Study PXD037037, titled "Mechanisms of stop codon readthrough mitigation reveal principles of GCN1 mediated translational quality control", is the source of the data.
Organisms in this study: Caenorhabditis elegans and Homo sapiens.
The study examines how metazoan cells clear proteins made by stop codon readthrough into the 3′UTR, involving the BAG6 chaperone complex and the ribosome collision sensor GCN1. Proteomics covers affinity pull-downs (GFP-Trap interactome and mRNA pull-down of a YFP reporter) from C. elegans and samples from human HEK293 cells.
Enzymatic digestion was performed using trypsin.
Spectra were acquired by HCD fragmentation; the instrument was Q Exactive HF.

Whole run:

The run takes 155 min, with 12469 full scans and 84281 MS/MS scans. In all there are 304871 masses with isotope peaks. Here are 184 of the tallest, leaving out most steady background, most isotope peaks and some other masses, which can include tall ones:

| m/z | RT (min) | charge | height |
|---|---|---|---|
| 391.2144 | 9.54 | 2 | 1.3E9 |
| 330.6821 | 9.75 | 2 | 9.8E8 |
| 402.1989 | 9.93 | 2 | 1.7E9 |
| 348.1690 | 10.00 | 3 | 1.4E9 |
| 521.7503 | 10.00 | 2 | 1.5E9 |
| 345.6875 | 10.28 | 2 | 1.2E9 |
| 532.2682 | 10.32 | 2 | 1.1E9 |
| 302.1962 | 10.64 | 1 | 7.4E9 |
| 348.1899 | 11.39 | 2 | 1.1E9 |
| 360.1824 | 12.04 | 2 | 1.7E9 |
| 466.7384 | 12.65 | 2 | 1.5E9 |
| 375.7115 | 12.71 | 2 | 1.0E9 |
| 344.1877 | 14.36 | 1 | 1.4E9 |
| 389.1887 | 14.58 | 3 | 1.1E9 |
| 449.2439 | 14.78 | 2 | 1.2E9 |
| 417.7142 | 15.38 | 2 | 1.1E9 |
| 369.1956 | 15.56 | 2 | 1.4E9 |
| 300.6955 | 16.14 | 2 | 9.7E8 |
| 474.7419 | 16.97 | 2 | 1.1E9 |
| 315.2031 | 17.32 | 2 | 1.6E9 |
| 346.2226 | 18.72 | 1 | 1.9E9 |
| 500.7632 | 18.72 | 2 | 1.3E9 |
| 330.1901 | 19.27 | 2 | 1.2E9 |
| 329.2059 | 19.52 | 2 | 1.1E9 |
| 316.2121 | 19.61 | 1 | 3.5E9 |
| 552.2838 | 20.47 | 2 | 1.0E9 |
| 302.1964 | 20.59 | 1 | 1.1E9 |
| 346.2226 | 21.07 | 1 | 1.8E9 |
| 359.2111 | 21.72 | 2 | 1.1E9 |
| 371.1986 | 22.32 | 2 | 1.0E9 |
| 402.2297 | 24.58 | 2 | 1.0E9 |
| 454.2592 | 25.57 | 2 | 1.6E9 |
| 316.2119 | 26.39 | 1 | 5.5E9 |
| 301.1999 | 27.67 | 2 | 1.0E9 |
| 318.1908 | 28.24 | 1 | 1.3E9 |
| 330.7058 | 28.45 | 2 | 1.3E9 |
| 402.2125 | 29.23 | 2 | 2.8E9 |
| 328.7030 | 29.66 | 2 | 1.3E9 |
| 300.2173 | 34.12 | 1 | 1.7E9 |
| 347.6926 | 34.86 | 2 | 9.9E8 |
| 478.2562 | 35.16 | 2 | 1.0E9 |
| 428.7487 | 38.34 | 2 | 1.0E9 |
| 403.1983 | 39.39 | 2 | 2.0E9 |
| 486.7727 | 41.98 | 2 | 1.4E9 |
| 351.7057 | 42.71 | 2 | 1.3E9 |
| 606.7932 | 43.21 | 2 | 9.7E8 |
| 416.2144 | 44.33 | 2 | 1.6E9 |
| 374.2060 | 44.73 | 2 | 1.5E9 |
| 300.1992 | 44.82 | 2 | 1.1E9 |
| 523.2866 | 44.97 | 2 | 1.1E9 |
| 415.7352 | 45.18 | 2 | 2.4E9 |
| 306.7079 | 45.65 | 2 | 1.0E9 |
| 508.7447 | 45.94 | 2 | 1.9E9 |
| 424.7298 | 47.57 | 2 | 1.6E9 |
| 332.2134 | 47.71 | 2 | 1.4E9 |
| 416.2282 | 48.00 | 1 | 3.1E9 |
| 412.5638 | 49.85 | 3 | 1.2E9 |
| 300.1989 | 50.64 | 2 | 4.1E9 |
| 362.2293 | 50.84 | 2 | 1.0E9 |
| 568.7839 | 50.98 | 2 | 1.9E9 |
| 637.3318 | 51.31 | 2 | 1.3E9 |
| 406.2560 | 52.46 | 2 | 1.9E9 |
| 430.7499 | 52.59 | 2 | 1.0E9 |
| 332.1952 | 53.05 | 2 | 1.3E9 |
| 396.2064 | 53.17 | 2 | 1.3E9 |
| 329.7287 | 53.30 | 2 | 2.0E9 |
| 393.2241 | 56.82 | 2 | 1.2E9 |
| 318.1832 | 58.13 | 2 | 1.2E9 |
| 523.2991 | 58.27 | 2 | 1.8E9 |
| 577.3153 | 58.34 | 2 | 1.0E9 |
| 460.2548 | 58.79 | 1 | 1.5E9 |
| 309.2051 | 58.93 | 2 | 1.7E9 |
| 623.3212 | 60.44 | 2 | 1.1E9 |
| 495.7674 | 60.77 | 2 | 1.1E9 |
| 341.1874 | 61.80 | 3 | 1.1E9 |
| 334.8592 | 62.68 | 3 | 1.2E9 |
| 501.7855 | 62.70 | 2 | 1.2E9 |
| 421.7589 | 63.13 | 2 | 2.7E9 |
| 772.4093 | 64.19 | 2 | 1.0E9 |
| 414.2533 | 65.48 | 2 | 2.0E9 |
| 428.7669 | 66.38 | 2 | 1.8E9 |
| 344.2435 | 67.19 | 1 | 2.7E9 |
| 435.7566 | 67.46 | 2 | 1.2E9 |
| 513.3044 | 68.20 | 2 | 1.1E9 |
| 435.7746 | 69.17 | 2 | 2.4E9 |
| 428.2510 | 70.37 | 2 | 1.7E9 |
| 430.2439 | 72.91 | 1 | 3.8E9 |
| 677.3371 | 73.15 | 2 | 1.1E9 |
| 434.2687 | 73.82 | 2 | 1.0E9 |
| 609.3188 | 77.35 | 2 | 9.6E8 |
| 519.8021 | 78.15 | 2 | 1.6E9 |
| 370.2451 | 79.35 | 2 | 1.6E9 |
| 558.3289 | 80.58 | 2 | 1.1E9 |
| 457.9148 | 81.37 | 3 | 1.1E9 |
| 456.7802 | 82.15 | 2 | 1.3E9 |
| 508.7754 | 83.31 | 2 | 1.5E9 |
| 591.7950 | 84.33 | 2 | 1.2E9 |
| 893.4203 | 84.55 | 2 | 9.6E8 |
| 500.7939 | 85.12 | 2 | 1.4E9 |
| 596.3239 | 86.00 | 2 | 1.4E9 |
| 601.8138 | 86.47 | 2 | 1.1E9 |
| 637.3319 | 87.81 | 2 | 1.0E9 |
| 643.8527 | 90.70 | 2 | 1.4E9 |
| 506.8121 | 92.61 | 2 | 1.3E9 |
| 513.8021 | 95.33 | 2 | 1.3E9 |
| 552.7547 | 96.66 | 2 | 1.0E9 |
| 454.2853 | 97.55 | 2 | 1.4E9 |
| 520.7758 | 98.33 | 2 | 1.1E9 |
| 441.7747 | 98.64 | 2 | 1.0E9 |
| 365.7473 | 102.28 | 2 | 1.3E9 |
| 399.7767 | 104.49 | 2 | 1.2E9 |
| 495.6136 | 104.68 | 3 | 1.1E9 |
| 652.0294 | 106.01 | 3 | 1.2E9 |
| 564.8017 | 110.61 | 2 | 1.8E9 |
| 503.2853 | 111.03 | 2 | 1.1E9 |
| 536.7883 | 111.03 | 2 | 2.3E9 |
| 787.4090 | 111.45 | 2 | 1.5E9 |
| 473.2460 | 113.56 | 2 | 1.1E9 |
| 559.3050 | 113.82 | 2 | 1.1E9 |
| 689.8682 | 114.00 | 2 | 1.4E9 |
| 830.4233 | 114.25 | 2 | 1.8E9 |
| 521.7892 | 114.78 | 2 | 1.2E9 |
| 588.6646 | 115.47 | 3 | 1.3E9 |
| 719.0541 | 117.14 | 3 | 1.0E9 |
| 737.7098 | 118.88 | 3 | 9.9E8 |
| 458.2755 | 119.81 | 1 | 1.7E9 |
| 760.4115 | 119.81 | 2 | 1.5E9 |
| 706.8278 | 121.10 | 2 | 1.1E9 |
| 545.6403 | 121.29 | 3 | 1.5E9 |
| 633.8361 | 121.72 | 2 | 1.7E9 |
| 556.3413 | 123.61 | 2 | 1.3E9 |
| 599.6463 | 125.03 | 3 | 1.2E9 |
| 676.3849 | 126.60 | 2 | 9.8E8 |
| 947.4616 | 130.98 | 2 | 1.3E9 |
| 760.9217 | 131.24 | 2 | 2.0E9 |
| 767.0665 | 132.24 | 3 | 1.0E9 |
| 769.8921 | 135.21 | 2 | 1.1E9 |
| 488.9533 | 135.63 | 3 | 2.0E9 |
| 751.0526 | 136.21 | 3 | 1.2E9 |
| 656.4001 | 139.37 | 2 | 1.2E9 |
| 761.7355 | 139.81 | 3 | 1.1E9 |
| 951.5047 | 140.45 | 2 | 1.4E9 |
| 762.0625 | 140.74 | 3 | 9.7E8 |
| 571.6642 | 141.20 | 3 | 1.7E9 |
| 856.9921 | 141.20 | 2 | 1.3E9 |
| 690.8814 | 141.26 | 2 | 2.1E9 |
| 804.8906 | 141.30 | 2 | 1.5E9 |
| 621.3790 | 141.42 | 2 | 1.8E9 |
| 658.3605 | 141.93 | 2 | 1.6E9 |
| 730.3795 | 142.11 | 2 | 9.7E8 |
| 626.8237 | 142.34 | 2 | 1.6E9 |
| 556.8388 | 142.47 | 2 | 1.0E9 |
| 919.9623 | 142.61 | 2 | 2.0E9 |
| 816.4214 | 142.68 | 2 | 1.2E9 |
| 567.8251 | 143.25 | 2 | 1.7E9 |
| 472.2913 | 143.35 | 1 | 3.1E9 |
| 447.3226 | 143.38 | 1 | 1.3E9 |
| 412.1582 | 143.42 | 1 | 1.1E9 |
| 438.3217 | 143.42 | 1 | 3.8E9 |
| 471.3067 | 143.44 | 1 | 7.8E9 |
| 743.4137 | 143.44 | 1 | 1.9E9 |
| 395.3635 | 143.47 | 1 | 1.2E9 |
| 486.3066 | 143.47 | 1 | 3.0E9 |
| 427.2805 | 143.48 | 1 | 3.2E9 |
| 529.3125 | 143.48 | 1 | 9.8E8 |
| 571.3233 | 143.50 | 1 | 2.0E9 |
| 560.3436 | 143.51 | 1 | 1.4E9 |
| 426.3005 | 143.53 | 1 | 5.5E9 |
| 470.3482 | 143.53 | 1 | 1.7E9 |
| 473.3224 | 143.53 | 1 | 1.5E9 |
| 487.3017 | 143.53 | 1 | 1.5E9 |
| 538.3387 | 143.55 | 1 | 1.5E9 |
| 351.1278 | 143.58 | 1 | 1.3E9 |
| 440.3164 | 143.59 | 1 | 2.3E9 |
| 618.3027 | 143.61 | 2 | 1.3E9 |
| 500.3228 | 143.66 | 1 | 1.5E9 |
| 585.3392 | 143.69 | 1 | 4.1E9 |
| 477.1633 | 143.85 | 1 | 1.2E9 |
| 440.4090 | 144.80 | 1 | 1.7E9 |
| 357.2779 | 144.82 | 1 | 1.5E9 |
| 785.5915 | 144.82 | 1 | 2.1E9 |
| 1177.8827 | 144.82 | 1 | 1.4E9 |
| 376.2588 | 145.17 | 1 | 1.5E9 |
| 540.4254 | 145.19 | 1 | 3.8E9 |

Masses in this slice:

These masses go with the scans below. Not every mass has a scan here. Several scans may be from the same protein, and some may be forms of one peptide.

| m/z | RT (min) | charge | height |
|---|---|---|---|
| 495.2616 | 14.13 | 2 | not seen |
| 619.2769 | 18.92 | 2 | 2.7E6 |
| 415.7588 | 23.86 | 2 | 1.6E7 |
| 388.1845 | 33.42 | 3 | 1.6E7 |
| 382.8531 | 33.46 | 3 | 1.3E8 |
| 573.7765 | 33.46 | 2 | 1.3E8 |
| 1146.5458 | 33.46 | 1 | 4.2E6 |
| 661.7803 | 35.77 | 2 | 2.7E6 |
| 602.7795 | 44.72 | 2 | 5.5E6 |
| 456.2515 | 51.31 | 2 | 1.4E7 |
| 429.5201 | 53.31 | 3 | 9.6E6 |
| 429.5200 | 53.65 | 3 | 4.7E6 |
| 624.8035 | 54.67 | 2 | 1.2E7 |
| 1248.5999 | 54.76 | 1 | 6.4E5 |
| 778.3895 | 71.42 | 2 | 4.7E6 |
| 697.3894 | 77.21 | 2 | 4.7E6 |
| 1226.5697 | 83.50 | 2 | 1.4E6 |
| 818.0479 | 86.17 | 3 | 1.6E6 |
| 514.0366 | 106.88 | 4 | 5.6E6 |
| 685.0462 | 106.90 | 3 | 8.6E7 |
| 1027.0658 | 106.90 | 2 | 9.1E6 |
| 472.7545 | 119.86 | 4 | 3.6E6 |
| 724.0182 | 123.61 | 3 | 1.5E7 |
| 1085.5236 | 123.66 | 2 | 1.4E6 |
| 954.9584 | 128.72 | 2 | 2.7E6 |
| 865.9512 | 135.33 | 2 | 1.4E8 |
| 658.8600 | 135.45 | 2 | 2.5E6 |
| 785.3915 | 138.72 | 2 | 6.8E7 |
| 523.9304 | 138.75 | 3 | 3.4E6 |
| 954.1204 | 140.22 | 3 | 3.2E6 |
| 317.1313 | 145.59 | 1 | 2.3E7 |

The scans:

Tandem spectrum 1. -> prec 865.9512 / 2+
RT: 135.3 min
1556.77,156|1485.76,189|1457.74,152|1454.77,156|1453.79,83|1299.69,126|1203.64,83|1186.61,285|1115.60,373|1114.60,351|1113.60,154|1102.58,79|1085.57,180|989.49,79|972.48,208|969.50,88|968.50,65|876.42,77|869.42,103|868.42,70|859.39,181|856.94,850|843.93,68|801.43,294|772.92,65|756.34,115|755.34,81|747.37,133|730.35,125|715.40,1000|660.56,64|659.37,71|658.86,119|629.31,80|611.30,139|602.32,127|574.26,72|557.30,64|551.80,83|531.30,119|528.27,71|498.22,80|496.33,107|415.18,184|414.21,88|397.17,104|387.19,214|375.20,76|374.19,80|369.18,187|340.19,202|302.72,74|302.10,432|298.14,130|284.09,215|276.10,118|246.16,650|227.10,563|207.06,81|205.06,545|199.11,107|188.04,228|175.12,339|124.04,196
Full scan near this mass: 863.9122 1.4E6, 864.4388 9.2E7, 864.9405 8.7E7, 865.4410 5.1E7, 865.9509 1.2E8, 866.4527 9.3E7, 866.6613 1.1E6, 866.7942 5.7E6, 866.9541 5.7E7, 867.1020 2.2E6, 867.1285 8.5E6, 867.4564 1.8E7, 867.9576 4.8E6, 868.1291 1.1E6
Likeliest peptide: EGDILTLLESEREAR (0.99)
Protein: Small ribosomal subunit protein eS28 (rps-28, Q95Y04)
Explained peaks: {"175.12": "y1", "246.16": "y2", "284.09": "b3-18", "302.10": "b3", "375.20": "y3", "387.19": "a4", "397.17": "b4-18", "415.18": "b4", "528.27": "b5", "531.30": "y4", "551.80": "y9(2+)", "602.32": "y10(2+)", "611.30": "b6-18", "629.31": "b6", "658.86": "y11(2+)", "715.40": "y12(2+)", "730.35": "y6-17", "747.37": "y6", "772.92": "y13(2+)", "801.43": "y14(2+)", "856.94": "p-18(2+)", "859.39": "y7-17", "876.42": "y7", "972.48": "y8-17", "989.49": "y8", "1102.58": "y9", "1186.61": "y10-17", "1203.64": "y10", "1299.69": "y11-17", "1457.74": "a13", "1485.76": "b13", "1556.77": "b14"}

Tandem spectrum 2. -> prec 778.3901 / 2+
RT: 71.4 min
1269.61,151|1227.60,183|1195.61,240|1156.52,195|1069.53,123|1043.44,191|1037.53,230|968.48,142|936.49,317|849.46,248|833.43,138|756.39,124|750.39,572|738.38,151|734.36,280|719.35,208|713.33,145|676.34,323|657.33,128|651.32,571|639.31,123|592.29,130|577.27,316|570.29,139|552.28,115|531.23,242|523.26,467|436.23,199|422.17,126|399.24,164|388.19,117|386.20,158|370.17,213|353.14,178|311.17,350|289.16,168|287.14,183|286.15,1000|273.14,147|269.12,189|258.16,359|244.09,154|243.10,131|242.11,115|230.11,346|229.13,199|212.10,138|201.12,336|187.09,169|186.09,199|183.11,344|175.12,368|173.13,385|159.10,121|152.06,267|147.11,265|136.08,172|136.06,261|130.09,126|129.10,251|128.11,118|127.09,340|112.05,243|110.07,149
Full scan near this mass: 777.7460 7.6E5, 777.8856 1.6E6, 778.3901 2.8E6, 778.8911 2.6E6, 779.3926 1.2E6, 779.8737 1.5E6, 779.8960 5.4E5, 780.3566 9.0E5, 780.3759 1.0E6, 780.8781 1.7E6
Likeliest peptide: VWIISQDHQDADK at M+1 (0.55)
Protein: Protein-tyrosine-phosphatase (CELE_Y113G7C.1, Q9XWA6), if the peptide is right
Explained peaks: {"110.07": "imm H", "129.10": "y1-18", "130.09": "y1-17", "147.11": "y1", "258.16": "a2", "286.15": "b2", "399.24": "b3", "713.33": "y6", "1043.44": "y9", "1156.52": "y10", "1269.61": "y11"}

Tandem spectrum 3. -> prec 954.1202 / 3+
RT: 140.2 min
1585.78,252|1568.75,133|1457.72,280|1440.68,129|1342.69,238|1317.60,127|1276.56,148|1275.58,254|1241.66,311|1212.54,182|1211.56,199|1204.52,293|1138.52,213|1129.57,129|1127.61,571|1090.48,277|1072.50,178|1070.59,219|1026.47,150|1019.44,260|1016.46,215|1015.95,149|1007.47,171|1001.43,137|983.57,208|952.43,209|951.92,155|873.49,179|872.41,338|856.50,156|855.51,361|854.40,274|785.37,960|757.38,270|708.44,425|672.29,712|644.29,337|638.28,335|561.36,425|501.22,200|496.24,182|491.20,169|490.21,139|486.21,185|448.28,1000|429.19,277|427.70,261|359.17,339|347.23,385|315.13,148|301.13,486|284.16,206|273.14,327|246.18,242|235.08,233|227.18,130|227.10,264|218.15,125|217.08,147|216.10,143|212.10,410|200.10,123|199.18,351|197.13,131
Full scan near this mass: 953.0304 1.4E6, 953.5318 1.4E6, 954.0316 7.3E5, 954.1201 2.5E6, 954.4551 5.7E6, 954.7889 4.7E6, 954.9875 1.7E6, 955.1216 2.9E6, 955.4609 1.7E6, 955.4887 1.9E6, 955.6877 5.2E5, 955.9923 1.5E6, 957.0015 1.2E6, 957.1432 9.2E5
Likeliest peptide: HYGAGWLSM[Oxidation]ANAGADTNGSQFFITTVK (0.99)
Protein: Peptidyl-prolyl cis-trans isomerase 5 (cyn-5, P52013)
Explained peaks: {"200.10": "internal AGA", "216.10": "internal TN", "217.08": "internal DT", "235.08": "internal SM[Oxidation]", "246.18": "y2", "273.14": "a2", "301.13": "b2", "315.13": "internal AGAD", "347.23": "y3", "427.70": "b8-18(2+)", "429.19": "b4", "448.28": "y4", "486.21": "b5", "501.22": "b9-18(2+)", "561.36": "y5", "638.28": "b12(2+)", "644.29": "a6", "672.29": "b6", "708.44": "y6", "757.38": "a7", "785.37": "b7", "854.40": "b8-18", "872.41": "b8", "983.57": "y8", "1001.43": "b9-18", "1019.44": "b9", "1070.59": "y9", "1090.48": "b10", "1127.61": "y10", "1204.52": "b11", "1211.56": "b12-64", "1241.66": "y11", "1342.69": "y12", "1440.68": "y13-17", "1457.72": "y13", "1568.75": "y15-17", "1585.78": "y15"}

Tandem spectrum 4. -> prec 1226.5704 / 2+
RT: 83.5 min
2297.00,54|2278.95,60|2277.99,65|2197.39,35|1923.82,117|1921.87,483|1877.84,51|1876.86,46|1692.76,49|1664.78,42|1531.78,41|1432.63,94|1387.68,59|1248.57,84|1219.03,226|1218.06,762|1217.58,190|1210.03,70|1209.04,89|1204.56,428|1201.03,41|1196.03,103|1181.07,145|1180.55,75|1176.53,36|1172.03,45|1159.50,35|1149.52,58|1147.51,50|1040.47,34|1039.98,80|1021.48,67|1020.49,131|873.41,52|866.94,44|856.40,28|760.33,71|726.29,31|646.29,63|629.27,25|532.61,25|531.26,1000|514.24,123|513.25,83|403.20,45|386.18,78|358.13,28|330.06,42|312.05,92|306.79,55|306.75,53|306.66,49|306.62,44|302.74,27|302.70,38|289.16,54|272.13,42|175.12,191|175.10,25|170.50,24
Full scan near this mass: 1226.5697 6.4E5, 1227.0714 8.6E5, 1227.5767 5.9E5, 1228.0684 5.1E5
Likeliest peptide: TGSQGQ[Deamidated]C[Carbamidomethyl]TQVRVEFINDQNNR (0.50); or TGSQGQC[Carbamidomethyl]TQ[Deamidated]VRVEFINDQNNR (0.45)
The site of the modification is ambiguous.
Protein: Small ribosomal subunit protein eS28 (rps-28, Q95Y04)
Explained peaks for the first candidate: {"175.12": "y1", "272.13": "y2-17", "289.16": "y2", "358.13": "internal NDQ", "386.18": "y3-17", "403.20": "y3", "513.25": "y4-18", "514.24": "y4-17", "531.26": "y4", "629.27": "y5-17", "646.29": "y5", "760.33": "y6", "856.40": "y7-17", "866.94": "y14(2+)", "873.41": "y7", "1020.49": "y8", "1039.98": "y17(2+)", "1147.51": "y19(2+)", "1149.52": "y9", "1176.53": "a11", "1204.56": "b11", "1217.58": "p-18(2+)", "1218.06": "p-17(2+)", "1248.57": "y10", "1387.68": "y11-17", "1432.63": "b13", "1921.87": "b17", "2277.99": "b20"}

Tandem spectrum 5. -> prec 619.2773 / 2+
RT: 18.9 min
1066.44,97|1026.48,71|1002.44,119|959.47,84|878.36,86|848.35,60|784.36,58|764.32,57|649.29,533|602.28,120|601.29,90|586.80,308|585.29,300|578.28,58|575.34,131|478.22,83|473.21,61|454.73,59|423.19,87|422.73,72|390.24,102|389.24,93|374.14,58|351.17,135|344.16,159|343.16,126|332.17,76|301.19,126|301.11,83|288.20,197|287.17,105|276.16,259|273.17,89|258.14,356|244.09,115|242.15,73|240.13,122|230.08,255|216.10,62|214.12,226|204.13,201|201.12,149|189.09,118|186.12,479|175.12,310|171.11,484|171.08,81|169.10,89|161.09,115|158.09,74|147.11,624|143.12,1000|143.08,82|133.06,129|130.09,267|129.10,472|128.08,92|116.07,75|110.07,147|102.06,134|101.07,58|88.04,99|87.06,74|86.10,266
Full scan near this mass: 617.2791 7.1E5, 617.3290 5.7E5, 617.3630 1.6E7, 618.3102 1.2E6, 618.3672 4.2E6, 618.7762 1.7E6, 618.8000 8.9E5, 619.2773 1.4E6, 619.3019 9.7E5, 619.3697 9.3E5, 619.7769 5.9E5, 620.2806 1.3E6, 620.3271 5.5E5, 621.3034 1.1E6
Likeliest peptide: AVSTNDPEM[Oxidation]EK at M+1 (0.98)
Protein: Uncharacterized protein F54F2.9 (F54F2.9, P34454)
Explained peaks: {"87.06": "imm N", "88.04": "imm D", "102.06": "imm E", "129.10": "y1-18", "130.09": "y1-17", "143.12": "a2", "147.11": "y1", "171.11": "b2", "240.13": "b3-18", "258.14": "b3", "276.16": "y2", "374.14": "internal PEM[Oxidation]", "423.19": "y3", "585.29": "y5-64", "649.29": "y5", "764.32": "y6", "878.36": "y7", "1002.44": "y9-64", "1066.44": "y9"}

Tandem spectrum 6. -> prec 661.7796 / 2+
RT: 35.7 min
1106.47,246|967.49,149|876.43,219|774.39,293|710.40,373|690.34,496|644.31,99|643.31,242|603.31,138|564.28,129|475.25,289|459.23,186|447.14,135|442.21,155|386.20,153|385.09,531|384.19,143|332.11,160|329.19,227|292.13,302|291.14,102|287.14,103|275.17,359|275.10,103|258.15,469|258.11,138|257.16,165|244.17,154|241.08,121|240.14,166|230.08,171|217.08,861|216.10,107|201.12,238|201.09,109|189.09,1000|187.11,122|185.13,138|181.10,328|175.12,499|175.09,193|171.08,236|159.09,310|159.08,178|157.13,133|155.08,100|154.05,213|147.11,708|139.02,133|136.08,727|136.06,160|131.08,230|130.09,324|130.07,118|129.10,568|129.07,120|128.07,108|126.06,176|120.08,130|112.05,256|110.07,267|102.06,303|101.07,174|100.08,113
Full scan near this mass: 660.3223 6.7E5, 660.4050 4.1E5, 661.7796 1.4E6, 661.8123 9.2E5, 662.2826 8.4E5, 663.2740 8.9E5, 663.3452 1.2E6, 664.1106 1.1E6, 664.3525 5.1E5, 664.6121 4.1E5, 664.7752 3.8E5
Likeliest peptide: SEDDWSQAEQK (0.99)
Protein: Uncharacterized protein F54F2.9 (F54F2.9, P34454)
Explained peaks: {"101.07": "imm Q", "102.06": "imm E", "129.10": "y1-18", "130.09": "y1-17", "147.11": "y1", "159.09": "imm W", "189.09": "a2", "217.08": "b2", "257.16": "y2-18", "258.15": "y2-17", "275.17": "y2", "287.14": "internal SQA", "332.11": "b3", "386.20": "y3-18", "447.14": "b4", "475.25": "y4", "603.31": "y5", "690.34": "y6", "876.43": "y7", "1106.47": "y9"}

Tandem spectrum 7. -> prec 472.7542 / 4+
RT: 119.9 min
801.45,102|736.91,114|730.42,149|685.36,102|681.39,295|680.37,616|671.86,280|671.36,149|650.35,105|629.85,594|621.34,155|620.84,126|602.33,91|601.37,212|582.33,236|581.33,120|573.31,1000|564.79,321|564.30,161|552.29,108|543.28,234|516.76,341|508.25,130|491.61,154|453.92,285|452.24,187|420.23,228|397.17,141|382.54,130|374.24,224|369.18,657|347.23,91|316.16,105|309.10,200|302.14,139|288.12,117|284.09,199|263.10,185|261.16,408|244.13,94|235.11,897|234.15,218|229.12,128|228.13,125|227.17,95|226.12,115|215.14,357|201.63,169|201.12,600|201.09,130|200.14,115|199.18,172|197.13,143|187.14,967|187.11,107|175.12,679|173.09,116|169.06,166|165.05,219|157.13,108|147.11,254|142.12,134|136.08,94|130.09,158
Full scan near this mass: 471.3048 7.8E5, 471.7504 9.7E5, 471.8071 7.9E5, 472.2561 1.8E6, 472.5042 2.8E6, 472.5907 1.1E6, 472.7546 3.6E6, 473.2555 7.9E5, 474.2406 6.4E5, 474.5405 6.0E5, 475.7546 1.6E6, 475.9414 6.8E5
Likeliest peptide: EGDILTLLESEREARR at M+1 (0.99)
Protein: Small ribosomal subunit protein eS28 (rps-28, Q95Y04)
Explained peaks: {"169.06": "b2-18", "173.09": "internal EA-28", "175.12": "y1", "187.14": "internal LT-28", "197.13": "internal LT-18", "199.18": "internal IL-28", "201.09": "internal EA", "201.12": "internal DI-28", "201.63": "y3(2+)", "215.14": "internal LT", "227.17": "internal IL", "229.12": "internal DI", "284.09": "b3-18", "382.54": "y9(3+)", "397.17": "b4-18", "420.23": "y10(3+)", "452.24": "y7(2+)", "453.92": "y11(3+)", "491.61": "y12(3+)", "508.25": "y8-17(2+)", "516.76": "y8(2+)", "564.30": "y9-18(2+)", "564.79": "y9-17(2+)", "573.31": "y9(2+)", "620.84": "y10-18(2+)", "621.34": "y10-17(2+)", "629.85": "y10(2+)", "671.36": "y11-18(2+)", "671.86": "y11-17(2+)", "680.37": "y11(2+)", "736.91": "y12(2+)"}

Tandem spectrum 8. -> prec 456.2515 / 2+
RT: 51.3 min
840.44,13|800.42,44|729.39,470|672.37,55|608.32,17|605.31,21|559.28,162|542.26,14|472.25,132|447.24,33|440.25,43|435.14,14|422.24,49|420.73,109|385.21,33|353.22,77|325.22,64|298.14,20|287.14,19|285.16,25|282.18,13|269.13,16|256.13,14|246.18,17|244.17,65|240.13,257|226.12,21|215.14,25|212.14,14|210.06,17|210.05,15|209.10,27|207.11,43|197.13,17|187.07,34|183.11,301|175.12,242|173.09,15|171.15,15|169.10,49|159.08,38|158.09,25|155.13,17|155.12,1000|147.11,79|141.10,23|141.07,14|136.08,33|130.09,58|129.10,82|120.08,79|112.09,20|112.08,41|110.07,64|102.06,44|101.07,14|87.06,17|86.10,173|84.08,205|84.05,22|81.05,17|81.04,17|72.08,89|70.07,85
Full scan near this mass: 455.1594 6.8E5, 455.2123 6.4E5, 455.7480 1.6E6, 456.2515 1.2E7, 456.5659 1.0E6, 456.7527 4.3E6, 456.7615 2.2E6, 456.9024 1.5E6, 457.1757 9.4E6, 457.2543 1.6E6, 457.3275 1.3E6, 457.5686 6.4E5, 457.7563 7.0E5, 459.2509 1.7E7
Likeliest peptide: APALPSEAR (0.70); or APALSPEAR (0.20)
The peaks leave doubt about the order of one residue pair.
Protein: Trinucleotide repeat-containing gene 18 protein (TNRC18, O15417, Homo sapiens), if the peptide is right
Explained peaks for the first candidate: {"70.07": "imm P", "84.05": "imm E-18", "86.10": "imm L/I", "102.06": "imm E", "112.09": "imm R-17", "141.10": "a2", "158.09": "y1-17", "169.10": "b2", "175.12": "y1", "212.14": "a3", "240.13": "b3", "282.18": "internal PAL", "325.22": "a4", "353.22": "b4", "420.73": "y8(2+)", "447.24": "p-18(2+)", "542.26": "y5-17", "559.28": "y5", "672.37": "y6"}

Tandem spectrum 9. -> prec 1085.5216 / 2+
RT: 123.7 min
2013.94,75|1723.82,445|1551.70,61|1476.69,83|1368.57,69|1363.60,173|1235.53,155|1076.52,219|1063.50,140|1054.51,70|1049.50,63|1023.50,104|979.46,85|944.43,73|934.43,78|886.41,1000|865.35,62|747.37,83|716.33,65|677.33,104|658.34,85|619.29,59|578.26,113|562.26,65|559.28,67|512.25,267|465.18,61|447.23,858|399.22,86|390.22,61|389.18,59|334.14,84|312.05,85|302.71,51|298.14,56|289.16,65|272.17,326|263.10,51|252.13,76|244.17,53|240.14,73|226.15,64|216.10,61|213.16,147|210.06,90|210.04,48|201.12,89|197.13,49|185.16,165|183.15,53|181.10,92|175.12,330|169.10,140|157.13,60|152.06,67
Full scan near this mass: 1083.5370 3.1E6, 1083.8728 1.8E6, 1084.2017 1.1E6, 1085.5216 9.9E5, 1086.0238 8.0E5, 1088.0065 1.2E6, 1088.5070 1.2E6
Likeliest peptide: VIADFMIQGGDFTRGDGTGGR (0.99)
Protein: Peptidyl-prolyl cis-trans isomerase 5 (cyn-5, P52013)
Explained peaks: {"175.12": "y1", "185.16": "a2", "213.16": "b2", "216.10": "internal GTG", "263.10": "internal DF", "289.16": "y3", "334.14": "internal ADF", "390.22": "y4", "399.22": "b4", "447.23": "y5", "465.18": "internal ADFM", "512.25": "y10(2+)", "562.26": "y6", "619.29": "y7", "677.33": "b6", "747.37": "y15(2+)", "886.41": "y17(2+)", "979.46": "y19(2+)", "1023.50": "y10", "1076.52": "p-18(2+)", "1235.53": "y13-17", "1363.60": "y14-17", "1476.69": "y15-17", "1723.82": "b16"}

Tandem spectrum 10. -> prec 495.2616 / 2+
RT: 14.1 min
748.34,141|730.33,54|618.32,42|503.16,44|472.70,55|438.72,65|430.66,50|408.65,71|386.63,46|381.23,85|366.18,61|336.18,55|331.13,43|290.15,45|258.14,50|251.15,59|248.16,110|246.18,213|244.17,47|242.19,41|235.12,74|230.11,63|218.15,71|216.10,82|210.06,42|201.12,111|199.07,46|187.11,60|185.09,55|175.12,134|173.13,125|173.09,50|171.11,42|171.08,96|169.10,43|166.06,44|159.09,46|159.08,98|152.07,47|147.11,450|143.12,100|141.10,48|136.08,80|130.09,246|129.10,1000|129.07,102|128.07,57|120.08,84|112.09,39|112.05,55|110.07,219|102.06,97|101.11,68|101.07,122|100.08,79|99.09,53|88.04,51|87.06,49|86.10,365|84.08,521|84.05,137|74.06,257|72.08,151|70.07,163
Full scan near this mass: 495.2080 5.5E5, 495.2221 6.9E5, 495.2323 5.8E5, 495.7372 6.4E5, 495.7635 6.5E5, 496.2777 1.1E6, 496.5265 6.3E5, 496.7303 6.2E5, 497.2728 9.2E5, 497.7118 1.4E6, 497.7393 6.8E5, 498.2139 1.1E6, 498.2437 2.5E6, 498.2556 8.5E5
Likeliest peptide: LKEEEDVK (0.98)
Protein: Protein-tyrosine-phosphatase (CELE_Y113G7C.1, Q9XWA6)
Explained peaks: {"72.08": "imm V", "84.05": "imm E-18", "84.08": "imm K-17", "86.10": "imm L/I", "88.04": "imm D", "101.11": "imm K", "102.06": "imm E", "129.10": "y1-18", "130.09": "y1-17", "147.11": "y1", "242.19": "b2", "246.18": "y2", "438.72": "y7(2+)", "503.16": "internal EEED", "730.33": "y6-18", "748.34": "y6"}

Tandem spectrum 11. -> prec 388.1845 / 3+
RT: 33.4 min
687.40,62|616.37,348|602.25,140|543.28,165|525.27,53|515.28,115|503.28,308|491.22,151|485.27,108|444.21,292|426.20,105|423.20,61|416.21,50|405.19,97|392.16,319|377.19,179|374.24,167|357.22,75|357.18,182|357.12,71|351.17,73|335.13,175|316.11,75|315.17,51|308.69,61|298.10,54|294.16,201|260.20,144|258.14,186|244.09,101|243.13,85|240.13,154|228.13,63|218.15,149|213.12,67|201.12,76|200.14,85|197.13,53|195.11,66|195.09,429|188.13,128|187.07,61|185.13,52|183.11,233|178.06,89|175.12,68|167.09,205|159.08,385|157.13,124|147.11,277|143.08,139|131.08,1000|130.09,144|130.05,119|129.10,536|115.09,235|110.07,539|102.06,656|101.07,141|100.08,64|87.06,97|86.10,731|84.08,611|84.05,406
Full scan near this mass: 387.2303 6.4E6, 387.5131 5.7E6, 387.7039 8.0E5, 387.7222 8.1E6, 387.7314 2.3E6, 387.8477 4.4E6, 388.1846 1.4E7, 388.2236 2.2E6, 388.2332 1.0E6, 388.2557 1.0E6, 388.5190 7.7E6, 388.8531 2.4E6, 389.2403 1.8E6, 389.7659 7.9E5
Likeliest peptide: KEGEVEVGH[Oxidation]Y (0.75)
Protein: RNAi-Induced Longevity (ril-1, O17694), if the peptide is right
Explained peaks: {"84.05": "imm E-18", "84.08": "imm K-17", "102.06": "imm E", "110.07": "imm H", "240.13": "b2-18", "258.14": "b2", "298.10": "internal EGE-18", "315.17": "b3", "316.11": "internal EGE", "335.13": "y2", "351.17": "y6-18(2+)", "377.19": "b7-18(2+)", "392.16": "y3", "416.21": "a4", "426.20": "b4-18", "444.21": "b4", "491.22": "y4", "515.28": "a5", "525.27": "b5-18", "543.28": "b5", "602.25": "y5-18"}

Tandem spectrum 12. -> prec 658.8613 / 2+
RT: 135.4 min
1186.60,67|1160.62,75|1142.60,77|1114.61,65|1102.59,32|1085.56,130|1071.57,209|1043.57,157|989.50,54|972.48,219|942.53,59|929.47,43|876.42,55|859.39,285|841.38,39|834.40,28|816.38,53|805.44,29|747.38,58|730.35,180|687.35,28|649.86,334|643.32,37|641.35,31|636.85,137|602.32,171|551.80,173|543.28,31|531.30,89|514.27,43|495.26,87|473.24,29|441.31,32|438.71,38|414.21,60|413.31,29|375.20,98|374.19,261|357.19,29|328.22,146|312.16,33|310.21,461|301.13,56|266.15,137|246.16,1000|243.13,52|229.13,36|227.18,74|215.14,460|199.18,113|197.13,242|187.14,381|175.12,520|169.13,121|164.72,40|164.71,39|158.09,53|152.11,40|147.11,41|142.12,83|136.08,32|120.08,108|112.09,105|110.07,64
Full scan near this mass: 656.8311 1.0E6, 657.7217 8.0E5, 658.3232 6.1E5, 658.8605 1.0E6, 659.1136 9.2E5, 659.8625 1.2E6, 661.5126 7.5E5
Against scan 1, the neutral mass is about 414.18 Da lighter. Shared peaks include scan 1's y3, y4, y6, y7, y8, y9, y9(2+) and y10(2+). Shifted by that mass: scan 1's b6 to 215.14 (b2 here), b13 to 1071.57 (b9 here), b14 to 1142.60 (b10 here).
Likeliest peptide: LTLLESEREAR (0.99)
Protein: Small ribosomal subunit protein eS28 (rps-28, Q95Y04) (or a close relative)
Explained peaks: {"112.09": "imm R-17", "158.09": "y1-17", "175.12": "y1", "187.14": "a2", "197.13": "b2-18", "199.18": "internal LL-28", "215.14": "b2", "227.18": "internal LL", "229.13": "y2-17", "243.13": "internal LE", "246.16": "y2", "310.21": "b3-18", "328.22": "b3", "357.19": "y3-18", "374.19": "y6(2+)", "375.20": "y3", "413.31": "a4", "438.71": "y7(2+)", "441.31": "b4", "495.26": "y8(2+)", "514.27": "y4-17", "531.30": "y4", "543.28": "y9-17(2+)", "551.80": "y9(2+)", "602.32": "y10(2+)", "643.32": "y5-17", "649.86": "p-18(2+)", "730.35": "y6-17", "747.38": "y6", "859.39": "y7-17", "876.42": "y7", "942.53": "b8", "972.48": "y8-17", "989.50": "y8", "1043.57": "a9", "1071.57": "b9", "1085.56": "y9-17", "1102.59": "y9", "1114.61": "a10", "1142.60": "b10", "1186.60": "y10-17"}

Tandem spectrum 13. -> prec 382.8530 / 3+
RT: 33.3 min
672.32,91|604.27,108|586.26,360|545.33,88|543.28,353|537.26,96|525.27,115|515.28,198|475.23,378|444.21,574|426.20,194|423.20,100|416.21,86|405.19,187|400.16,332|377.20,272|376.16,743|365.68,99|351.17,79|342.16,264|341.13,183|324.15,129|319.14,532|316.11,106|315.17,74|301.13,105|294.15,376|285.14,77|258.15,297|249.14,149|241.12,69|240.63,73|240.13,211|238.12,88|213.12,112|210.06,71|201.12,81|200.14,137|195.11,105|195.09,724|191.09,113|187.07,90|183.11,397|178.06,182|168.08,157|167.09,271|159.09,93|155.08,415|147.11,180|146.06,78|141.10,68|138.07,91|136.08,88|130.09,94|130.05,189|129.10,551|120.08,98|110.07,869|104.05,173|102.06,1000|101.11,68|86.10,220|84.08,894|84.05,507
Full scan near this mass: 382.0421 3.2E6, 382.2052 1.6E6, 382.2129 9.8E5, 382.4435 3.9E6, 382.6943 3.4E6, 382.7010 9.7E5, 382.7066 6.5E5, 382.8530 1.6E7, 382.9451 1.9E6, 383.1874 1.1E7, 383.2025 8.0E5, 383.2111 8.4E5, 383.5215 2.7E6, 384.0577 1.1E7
Likeliest peptide: KEGEVEVGHY (0.99)
Protein: RNAi-Induced Longevity (ril-1, O17694)
Explained peaks: {"84.05": "imm E-18", "84.08": "imm K-17", "101.11": "a1", "102.06": "imm E", "110.07": "imm H", "136.08": "imm Y", "238.12": "y4(2+)", "240.13": "b2-18", "241.12": "b2-17", "258.15": "b2", "294.15": "internal VGH", "301.13": "y2-18", "315.17": "b3", "316.11": "internal EGE", "319.14": "y2", "376.16": "y3", "416.21": "a4", "423.20": "internal EVGH", "426.20": "b4-18", "444.21": "b4", "475.23": "y4", "515.28": "a5", "525.27": "b5-18", "543.28": "b5", "586.26": "y5-18", "604.27": "y5", "672.32": "b6"}

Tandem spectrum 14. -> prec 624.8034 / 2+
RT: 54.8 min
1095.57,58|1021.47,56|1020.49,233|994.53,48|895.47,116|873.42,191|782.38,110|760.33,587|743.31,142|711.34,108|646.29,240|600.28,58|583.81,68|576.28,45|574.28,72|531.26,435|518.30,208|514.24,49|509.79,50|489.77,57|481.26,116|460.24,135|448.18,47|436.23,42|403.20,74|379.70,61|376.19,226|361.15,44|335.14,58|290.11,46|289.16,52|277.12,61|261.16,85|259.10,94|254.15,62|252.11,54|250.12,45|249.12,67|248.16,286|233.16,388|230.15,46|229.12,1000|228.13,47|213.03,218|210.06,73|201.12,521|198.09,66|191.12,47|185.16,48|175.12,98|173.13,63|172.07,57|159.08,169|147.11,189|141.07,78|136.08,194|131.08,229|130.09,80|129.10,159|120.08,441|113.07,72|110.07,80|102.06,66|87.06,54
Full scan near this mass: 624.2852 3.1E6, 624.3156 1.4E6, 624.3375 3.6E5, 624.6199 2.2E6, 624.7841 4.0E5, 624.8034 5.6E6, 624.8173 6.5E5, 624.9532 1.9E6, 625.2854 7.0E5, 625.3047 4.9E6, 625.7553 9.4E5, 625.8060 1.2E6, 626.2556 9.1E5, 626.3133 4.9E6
Likeliest peptide: VEFINDQNNR (0.99)
Protein: Small ribosomal subunit protein eS28 (rps-28, Q95Y04)
Explained peaks: {"87.06": "imm N", "102.06": "imm E", "120.08": "imm F", "175.12": "y1", "201.12": "a2", "228.13": "internal IN", "229.12": "b2", "233.16": "internal FI-28", "249.12": "internal EF-28", "261.16": "internal FI", "277.12": "internal EF", "289.16": "y2", "376.19": "b3", "403.20": "y3", "514.24": "y4-17", "531.26": "y4", "646.29": "y5", "743.31": "y6-17", "760.33": "y6", "873.42": "y7", "1020.49": "y8"}

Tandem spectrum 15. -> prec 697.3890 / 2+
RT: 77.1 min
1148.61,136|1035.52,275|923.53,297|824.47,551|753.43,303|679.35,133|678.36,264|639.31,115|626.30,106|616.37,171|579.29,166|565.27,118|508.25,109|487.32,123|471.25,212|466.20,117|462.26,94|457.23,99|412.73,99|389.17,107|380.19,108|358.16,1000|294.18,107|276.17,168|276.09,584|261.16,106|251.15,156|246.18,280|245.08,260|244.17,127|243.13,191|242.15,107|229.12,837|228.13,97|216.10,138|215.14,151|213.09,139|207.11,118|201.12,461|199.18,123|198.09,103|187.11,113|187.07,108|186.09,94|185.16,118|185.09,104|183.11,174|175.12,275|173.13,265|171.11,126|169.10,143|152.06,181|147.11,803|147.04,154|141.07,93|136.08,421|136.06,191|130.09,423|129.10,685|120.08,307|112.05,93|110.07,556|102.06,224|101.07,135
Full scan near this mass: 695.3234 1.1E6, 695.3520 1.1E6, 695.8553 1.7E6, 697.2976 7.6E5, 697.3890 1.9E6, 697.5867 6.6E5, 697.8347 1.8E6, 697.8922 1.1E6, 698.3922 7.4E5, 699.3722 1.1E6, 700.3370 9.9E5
Likeliest peptide: LDELVAHEQIVK (0.99)
Protein: Probable replication factor C subunit 5 (F44B9.8, P34429)
Explained peaks: {"101.07": "imm Q", "102.06": "imm E", "110.07": "imm H", "129.10": "y1-18", "130.09": "y1-17", "147.11": "y1", "171.11": "internal VA", "201.12": "a2", "215.14": "internal EL-28", "229.12": "b2", "242.15": "internal QI", "243.13": "internal EL", "245.08": "internal DE", "246.18": "y2", "358.16": "b3", "412.73": "y7(2+)", "457.23": "internal DELV", "462.26": "y8(2+)", "466.20": "internal AHEQ", "471.25": "b4", "487.32": "y4", "508.25": "internal HEQI", "616.37": "y5", "753.43": "y6", "824.47": "y7", "923.53": "y8", "1035.52": "b9", "1148.61": "b10"}

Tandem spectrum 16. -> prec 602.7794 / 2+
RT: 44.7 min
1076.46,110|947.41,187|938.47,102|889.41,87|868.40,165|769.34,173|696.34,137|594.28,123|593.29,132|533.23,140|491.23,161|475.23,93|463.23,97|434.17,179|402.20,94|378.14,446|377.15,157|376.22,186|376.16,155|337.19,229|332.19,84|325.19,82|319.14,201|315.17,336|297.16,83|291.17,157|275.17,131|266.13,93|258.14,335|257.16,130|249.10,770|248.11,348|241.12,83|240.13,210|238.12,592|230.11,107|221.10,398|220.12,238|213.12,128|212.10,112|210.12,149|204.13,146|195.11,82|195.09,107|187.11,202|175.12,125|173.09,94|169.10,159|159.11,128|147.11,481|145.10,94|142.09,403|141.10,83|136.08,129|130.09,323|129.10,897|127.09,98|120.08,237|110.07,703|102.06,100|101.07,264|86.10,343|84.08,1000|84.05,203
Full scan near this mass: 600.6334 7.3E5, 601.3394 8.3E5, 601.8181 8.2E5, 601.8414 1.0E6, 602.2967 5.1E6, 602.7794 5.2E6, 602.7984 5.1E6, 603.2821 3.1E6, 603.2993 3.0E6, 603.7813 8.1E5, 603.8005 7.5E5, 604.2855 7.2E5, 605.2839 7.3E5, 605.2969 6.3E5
Likeliest peptide: no confident match

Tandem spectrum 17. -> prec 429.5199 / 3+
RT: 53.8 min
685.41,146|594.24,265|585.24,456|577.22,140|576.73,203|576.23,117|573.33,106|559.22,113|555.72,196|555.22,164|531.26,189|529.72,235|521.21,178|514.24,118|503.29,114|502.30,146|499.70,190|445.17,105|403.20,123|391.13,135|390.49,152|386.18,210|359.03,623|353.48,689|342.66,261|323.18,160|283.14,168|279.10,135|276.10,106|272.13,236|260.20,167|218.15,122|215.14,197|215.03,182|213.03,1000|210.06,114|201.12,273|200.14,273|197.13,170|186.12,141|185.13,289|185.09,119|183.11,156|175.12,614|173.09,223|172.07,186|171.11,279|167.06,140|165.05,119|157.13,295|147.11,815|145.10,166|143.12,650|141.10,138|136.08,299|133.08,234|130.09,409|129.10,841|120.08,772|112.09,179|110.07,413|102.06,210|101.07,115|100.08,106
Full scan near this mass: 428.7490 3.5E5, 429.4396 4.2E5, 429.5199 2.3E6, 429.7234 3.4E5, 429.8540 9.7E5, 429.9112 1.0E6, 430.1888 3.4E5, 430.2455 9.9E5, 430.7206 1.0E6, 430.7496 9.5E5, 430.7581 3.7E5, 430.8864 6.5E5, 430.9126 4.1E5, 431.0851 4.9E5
Compared with scan 14, the neutral mass is about 37.95 Da heavier. The peaks in common include scan 14's y1, y3 and y4.
Likeliest peptide: VEFINDQNNR and a calcium ion in place of two protons (+37.947 Da), position not fixed by the fragments (0.90)
Protein: Small ribosomal subunit protein eS28 (rps-28, Q95Y04)
Explained peaks: {"101.07": "imm Q", "102.06": "imm E", "112.09": "imm R-17", "120.08": "imm F", "175.12": "y1", "201.12": "a2", "272.13": "y2-17", "353.48": "y8(3+)", "386.18": "y3-17", "391.13": "y6-17(2+)", "403.20": "y3", "514.24": "y4-17", "529.72": "y8(2+)", "531.26": "y4", "585.24": "y9-18(2+)", "594.24": "y9(2+)"}

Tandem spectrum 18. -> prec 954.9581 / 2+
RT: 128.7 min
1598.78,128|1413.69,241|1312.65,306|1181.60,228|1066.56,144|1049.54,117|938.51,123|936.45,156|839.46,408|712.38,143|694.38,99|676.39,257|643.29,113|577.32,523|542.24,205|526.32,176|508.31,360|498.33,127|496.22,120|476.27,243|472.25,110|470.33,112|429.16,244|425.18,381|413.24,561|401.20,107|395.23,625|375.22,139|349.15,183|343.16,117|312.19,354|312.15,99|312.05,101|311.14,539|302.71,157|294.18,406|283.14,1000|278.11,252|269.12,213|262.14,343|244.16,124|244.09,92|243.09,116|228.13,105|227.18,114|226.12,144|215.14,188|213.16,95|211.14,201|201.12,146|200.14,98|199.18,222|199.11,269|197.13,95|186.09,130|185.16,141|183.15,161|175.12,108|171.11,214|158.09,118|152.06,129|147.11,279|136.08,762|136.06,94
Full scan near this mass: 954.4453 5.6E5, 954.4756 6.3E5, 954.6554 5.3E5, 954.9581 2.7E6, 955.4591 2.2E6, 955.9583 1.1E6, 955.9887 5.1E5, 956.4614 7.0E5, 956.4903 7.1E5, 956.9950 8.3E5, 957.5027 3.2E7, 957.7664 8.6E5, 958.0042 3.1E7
Likeliest peptide: FYNATMDQVYVTTLDK (0.99)
Protein: Protein-tyrosine-phosphatase (CELE_Y113G7C.1, Q9XWA6)
Explained peaks: {"136.08": "imm Y", "147.11": "y1", "158.09": "internal NA-28", "186.09": "internal NA", "197.13": "internal TL-18", "200.14": "internal QV-28", "201.12": "internal VT", "215.14": "internal TL", "228.13": "internal QV", "244.09": "internal DQ", "262.14": "y2", "278.11": "internal YN", "283.14": "a2", "311.14": "b2", "343.16": "internal DQV", "349.15": "internal YNA", "375.22": "y3", "425.18": "b3", "476.27": "y4", "496.22": "b4", "577.32": "y5", "676.39": "y6", "839.46": "y7", "938.51": "y8", "1049.54": "y9-17", "1066.56": "y9", "1181.60": "y10", "1312.65": "y11", "1413.69": "y12", "1598.78": "y14"}

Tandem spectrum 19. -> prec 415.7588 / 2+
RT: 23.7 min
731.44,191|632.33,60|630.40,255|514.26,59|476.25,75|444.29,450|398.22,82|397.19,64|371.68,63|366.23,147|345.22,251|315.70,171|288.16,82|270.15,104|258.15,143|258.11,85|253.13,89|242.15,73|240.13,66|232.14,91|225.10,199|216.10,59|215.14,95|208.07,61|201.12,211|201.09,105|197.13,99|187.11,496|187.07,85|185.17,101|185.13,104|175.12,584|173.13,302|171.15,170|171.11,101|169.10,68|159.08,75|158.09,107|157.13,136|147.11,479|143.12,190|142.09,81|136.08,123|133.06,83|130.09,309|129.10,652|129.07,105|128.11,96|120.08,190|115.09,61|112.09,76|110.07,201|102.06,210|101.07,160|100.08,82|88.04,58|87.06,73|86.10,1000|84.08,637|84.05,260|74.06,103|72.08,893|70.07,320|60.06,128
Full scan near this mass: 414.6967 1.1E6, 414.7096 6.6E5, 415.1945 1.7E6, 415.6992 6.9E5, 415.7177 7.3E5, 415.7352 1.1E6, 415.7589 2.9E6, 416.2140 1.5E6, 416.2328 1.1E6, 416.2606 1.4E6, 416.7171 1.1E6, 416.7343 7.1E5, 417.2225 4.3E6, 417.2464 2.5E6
Likeliest peptide: VTK[Carboxymethyl]VIGR (0.60); or VTK[Carboxymethyl]VLGR (0.15)
Leucine and isoleucine cannot be told apart here.
Protein: Small ribosomal subunit protein eS28 (rps-28, Q95Y04) (or a close relative), if the peptide is right
Explained peaks for the first candidate: {"72.08": "imm V", "74.06": "imm T", "86.10": "imm L/I", "112.09": "imm R-17", "158.09": "y1-17", "173.13": "a2", "175.12": "y1", "201.12": "b2", "232.14": "y2", "315.70": "y5(2+)", "345.22": "y3", "366.23": "y6(2+)", "444.29": "y4", "630.40": "y5", "731.44": "y6"}

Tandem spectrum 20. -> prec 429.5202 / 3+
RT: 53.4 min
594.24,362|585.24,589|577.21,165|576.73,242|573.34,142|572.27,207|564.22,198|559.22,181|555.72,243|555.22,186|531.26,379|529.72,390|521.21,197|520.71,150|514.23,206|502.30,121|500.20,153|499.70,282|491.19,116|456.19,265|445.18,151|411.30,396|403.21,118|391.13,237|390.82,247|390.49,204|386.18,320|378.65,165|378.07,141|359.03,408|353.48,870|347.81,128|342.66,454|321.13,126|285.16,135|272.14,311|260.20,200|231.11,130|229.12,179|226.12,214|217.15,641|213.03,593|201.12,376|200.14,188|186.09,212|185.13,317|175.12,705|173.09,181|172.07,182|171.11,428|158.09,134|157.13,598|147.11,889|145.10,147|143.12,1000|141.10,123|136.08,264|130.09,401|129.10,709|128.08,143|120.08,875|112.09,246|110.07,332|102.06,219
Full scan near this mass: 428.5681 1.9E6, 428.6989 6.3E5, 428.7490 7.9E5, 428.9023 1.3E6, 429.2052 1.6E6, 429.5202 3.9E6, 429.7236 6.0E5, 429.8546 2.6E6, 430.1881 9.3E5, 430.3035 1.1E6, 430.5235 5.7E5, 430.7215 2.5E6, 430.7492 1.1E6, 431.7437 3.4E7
Same precursor as scan 17 and at about the same time. The peaks in common include scan 17's y1, y3, y4, y8(2+), y8(3+) and y9(2+).
Likeliest peptide: VEFINDQNNR with a calcium ion in place of two protons (+37.947 Da) (unlocalised) (0.90)
Protein: Small ribosomal subunit protein eS28 (rps-28, Q95Y04)
Explained peaks: {"102.06": "imm E", "112.09": "imm R-17", "120.08": "imm F", "158.09": "y1-17", "175.12": "y1", "201.12": "a2", "229.12": "b2", "272.14": "y2-17", "353.48": "y8(3+)", "386.18": "y3-17", "391.13": "y6-17(2+)", "403.21": "y3", "456.19": "y7(2+)", "514.23": "y4-17", "520.71": "y8-18(2+)", "521.21": "y8-17(2+)", "529.72": "y8(2+)", "531.26": "y4", "585.24": "y9-18(2+)", "594.24": "y9(2+)"}

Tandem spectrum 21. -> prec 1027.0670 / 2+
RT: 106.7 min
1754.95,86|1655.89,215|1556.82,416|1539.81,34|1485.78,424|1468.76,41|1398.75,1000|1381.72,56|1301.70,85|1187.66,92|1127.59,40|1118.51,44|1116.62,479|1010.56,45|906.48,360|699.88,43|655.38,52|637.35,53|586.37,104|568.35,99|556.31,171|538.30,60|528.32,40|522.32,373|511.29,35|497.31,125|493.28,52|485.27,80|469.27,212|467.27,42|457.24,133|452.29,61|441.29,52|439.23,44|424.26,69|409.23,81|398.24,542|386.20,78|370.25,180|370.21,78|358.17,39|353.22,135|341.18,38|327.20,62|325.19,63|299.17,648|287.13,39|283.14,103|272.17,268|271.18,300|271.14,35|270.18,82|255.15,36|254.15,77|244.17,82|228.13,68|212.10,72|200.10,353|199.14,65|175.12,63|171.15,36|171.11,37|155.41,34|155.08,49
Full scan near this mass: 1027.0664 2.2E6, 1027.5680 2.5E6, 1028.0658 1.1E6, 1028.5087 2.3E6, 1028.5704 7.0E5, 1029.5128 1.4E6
Likeliest peptide: GAAVVVASPNAPIPATDLHPR (0.99)
Protein: RNAi-Induced Longevity (ril-1, O17694)
Explained peaks: {"171.11": "internal AV", "171.15": "internal VV-28", "175.12": "y1", "199.14": "internal VV", "200.10": "b3", "212.10": "internal PN", "255.15": "y2-17", "270.18": "internal AVV", "271.18": "a4", "272.17": "y2", "283.14": "internal PNA", "299.17": "b4", "398.24": "b5", "409.23": "y3", "493.28": "internal PNAPI", "497.31": "b6", "522.32": "y4", "568.35": "b7", "655.38": "b8", "699.88": "y13(2+)", "906.48": "y8", "1116.62": "y10", "1187.66": "y11", "1301.70": "y12", "1381.72": "y13-17", "1398.75": "y13", "1468.76": "y14-17", "1485.78": "y14", "1556.82": "y15", "1655.89": "y16", "1754.95": "y17"}

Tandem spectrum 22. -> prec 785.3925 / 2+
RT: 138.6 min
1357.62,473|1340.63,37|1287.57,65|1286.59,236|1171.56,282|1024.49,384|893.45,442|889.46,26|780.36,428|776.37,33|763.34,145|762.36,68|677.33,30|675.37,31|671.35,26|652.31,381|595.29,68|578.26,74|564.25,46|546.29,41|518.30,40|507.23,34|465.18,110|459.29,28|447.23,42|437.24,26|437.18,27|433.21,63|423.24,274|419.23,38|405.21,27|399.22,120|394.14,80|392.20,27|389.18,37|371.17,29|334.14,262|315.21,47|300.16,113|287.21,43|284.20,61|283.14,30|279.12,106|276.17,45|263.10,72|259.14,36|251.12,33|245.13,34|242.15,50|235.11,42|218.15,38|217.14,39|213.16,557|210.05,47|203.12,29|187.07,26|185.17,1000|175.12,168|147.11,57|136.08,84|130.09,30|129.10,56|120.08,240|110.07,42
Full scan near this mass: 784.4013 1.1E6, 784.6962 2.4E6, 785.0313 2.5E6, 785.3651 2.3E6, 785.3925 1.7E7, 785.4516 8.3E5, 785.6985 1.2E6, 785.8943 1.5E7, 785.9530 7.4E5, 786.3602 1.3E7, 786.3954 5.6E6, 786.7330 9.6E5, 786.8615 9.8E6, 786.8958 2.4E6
Against scan 9, this peptide measures about 600.26 Da lighter. Shared peaks include scan 9's b2, b4, b6 and y1. Moved by the same mass, divided by the ion's charge: scan 9's y10 to 423.24 (y3 here), y15(2+) to 447.23 (y8(2+) here).
Likeliest peptide: VIADFMIQGGDFTR (0.99)
Protein: Peptidyl-prolyl cis-trans isomerase 5 (cyn-5, P52013)
Explained peaks: {"120.08": "imm F", "175.12": "y1", "185.17": "a2", "187.07": "internal AD", "213.16": "b2", "217.14": "internal MI-28", "235.11": "internal DF-28", "242.15": "internal IQ", "245.13": "internal MI", "251.12": "internal FM-28", "259.14": "y2-17", "263.10": "internal DF", "276.17": "y2", "279.12": "internal FM", "284.20": "b3", "300.16": "internal IAD", "334.14": "internal ADF", "392.20": "internal FMI", "394.14": "internal DFM", "399.22": "b4", "423.24": "y3", "447.23": "y8(2+)", "465.18": "internal ADFM", "507.23": "internal DFMI", "518.30": "a5", "546.29": "b5", "595.29": "y5", "652.31": "y6", "677.33": "b6", "762.36": "y7-18", "763.34": "y7-17", "780.36": "y7", "893.45": "y8", "1024.49": "y9", "1171.56": "y10", "1286.59": "y11", "1357.62": "y12"}

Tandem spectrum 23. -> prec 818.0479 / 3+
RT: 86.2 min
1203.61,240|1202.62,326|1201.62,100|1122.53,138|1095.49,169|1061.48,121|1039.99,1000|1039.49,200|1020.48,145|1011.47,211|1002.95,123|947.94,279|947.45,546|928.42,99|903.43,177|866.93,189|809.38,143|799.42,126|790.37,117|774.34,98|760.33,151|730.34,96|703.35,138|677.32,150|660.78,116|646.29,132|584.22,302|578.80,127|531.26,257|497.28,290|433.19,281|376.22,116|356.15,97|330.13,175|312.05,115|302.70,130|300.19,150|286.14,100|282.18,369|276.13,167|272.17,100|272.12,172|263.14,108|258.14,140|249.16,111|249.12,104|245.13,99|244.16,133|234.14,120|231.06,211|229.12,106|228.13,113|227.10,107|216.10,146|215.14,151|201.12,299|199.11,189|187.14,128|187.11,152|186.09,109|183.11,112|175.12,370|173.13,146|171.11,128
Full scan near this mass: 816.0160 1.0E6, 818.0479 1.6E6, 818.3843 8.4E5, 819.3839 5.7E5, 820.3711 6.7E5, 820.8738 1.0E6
Compared with scan 14, the neutral mass is about 1203.53 Da heavier. Shared peaks include scan 14's y1, y4, y5, y6 and y8.
Likeliest peptide: TGSQGQC[Carbamidomethyl]TQ[Deamidated]VRVEFINDQNNR (0.60); or TGSQGQ[Deamidated]C[Carbamidomethyl]TQVRVEFINDQNNR (0.25)
The site of the modification is ambiguous.
Protein: Small ribosomal subunit protein eS28 (rps-28, Q95Y04)
Explained peaks for the first candidate: {"175.12": "y1", "356.15": "b4-18", "531.26": "y4", "646.29": "y5", "760.33": "y6", "790.37": "b14(2+)", "947.45": "y15(2+)", "1002.95": "y16-17(2+)", "1011.47": "y16(2+)", "1020.48": "y8", "1039.99": "y17(2+)", "1095.49": "y18-17(2+)"}

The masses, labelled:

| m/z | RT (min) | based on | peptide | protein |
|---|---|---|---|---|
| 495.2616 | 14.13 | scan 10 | LKEEEDVK | Protein-tyrosine-phosphatase (Q9XWA6) |
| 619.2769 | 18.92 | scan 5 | AVSTNDPEM[Oxidation]EK at M+1 | F54F2.9 |
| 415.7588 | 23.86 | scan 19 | VTK[Carboxymethyl]VIGR (uncertain) | rps-28 (or a close relative), if the peptide is right |
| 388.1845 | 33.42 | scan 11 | KEGEVEVGH[Oxidation]Y (uncertain) | ril-1, if the peptide is right |
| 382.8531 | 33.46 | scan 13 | KEGEVEVGHY | ril-1 |
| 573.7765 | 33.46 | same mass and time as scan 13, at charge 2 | KEGEVEVGHY | ril-1 |
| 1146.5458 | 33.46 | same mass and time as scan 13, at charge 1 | KEGEVEVGHY | ril-1 |
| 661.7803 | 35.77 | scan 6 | SEDDWSQAEQK | F54F2.9 |
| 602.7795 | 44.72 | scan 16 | unknown | - |
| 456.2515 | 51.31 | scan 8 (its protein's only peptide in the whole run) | APALPSEAR (uncertain) | TNRC18, if the peptide is right (rests on one peptide) |
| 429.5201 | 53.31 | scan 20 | VEFINDQNNR and a calcium ion in place of two protons (+37.947 Da), position not fixed by the fragments | rps-28 |
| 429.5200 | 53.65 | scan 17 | VEFINDQNNR plus a calcium ion in place of two protons (+37.947 Da), site not determined | rps-28 |
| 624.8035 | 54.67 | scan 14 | VEFINDQNNR | rps-28 |
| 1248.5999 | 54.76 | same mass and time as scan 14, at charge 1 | VEFINDQNNR | rps-28 |
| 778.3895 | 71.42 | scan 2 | VWIISQDHQDADK at M+1 (uncertain) | Protein-tyrosine-phosphatase (Q9XWA6), if the peptide is right |
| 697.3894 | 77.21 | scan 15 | LDELVAHEQIVK | F44B9.8 |
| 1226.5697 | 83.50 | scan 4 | TGSQGQ[Deamidated]C[Carbamidomethyl]TQVRVEFINDQNNR (site uncertain) | rps-28 |
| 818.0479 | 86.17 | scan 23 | TGSQGQC[Carbamidomethyl]TQ[Deamidated]VRVEFINDQNNR (site uncertain) | rps-28 |
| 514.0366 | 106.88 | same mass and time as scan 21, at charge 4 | GAAVVVASPNAPIPATDLHPR | ril-1 |
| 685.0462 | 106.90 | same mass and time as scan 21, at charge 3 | GAAVVVASPNAPIPATDLHPR | ril-1 |
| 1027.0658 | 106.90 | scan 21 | GAAVVVASPNAPIPATDLHPR | ril-1 |
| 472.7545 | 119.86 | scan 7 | EGDILTLLESEREARR at M+1 | rps-28 |
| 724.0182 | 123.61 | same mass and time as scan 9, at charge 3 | VIADFMIQGGDFTRGDGTGGR | cyn-5 |
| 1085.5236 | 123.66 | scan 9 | VIADFMIQGGDFTRGDGTGGR | cyn-5 |
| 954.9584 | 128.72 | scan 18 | FYNATMDQVYVTTLDK | Protein-tyrosine-phosphatase (Q9XWA6) |
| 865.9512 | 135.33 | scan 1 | EGDILTLLESEREAR | rps-28 |
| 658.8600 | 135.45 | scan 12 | LTLLESEREAR | rps-28 (or a close relative) |
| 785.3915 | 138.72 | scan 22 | VIADFMIQGGDFTR | cyn-5 |
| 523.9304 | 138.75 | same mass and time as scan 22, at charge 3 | VIADFMIQGGDFTR | cyn-5 |
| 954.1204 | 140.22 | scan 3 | HYGAGWLSM[Oxidation]ANAGADTNGSQFFITTVK | cyn-5 |
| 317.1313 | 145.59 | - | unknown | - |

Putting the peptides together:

- Scans 1, 4, 7, 12, 14, 17, 20 and 23: 5 peptides of Small ribosomal subunit protein eS28 (rps-28, Q95Y04). These scans cover residues 16-36 and 48-63 of its 65 residues. 1 of the peptides could also come from a close relative. Scan 19 may belong here too.
- Scans 3, 9 and 22: 3 peptides of Peptidyl-prolyl cis-trans isomerase 5 (cyn-5, P52013). These scans cover residues 81-101 and 117-143 of its 204 residues.
- Scans 5 and 6: 2 peptides of Uncharacterized protein F54F2.9 (F54F2.9, P34454). These scans cover residues 254-264 and 353-363 of its 414 residues.
- Scans 10 and 18: 2 peptides of Protein-tyrosine-phosphatase (CELE_Y113G7C.1, Q9XWA6). These scans cover residues 1125-1132 and 1168-1183 of its 1494 residues. Scan 2 may belong here too.
- Scans 13 and 21: 2 peptides of RNAi-Induced Longevity (ril-1, O17694). These scans cover residues 19-39 and 130-139 of its 139 residues. Scan 11 may belong here too.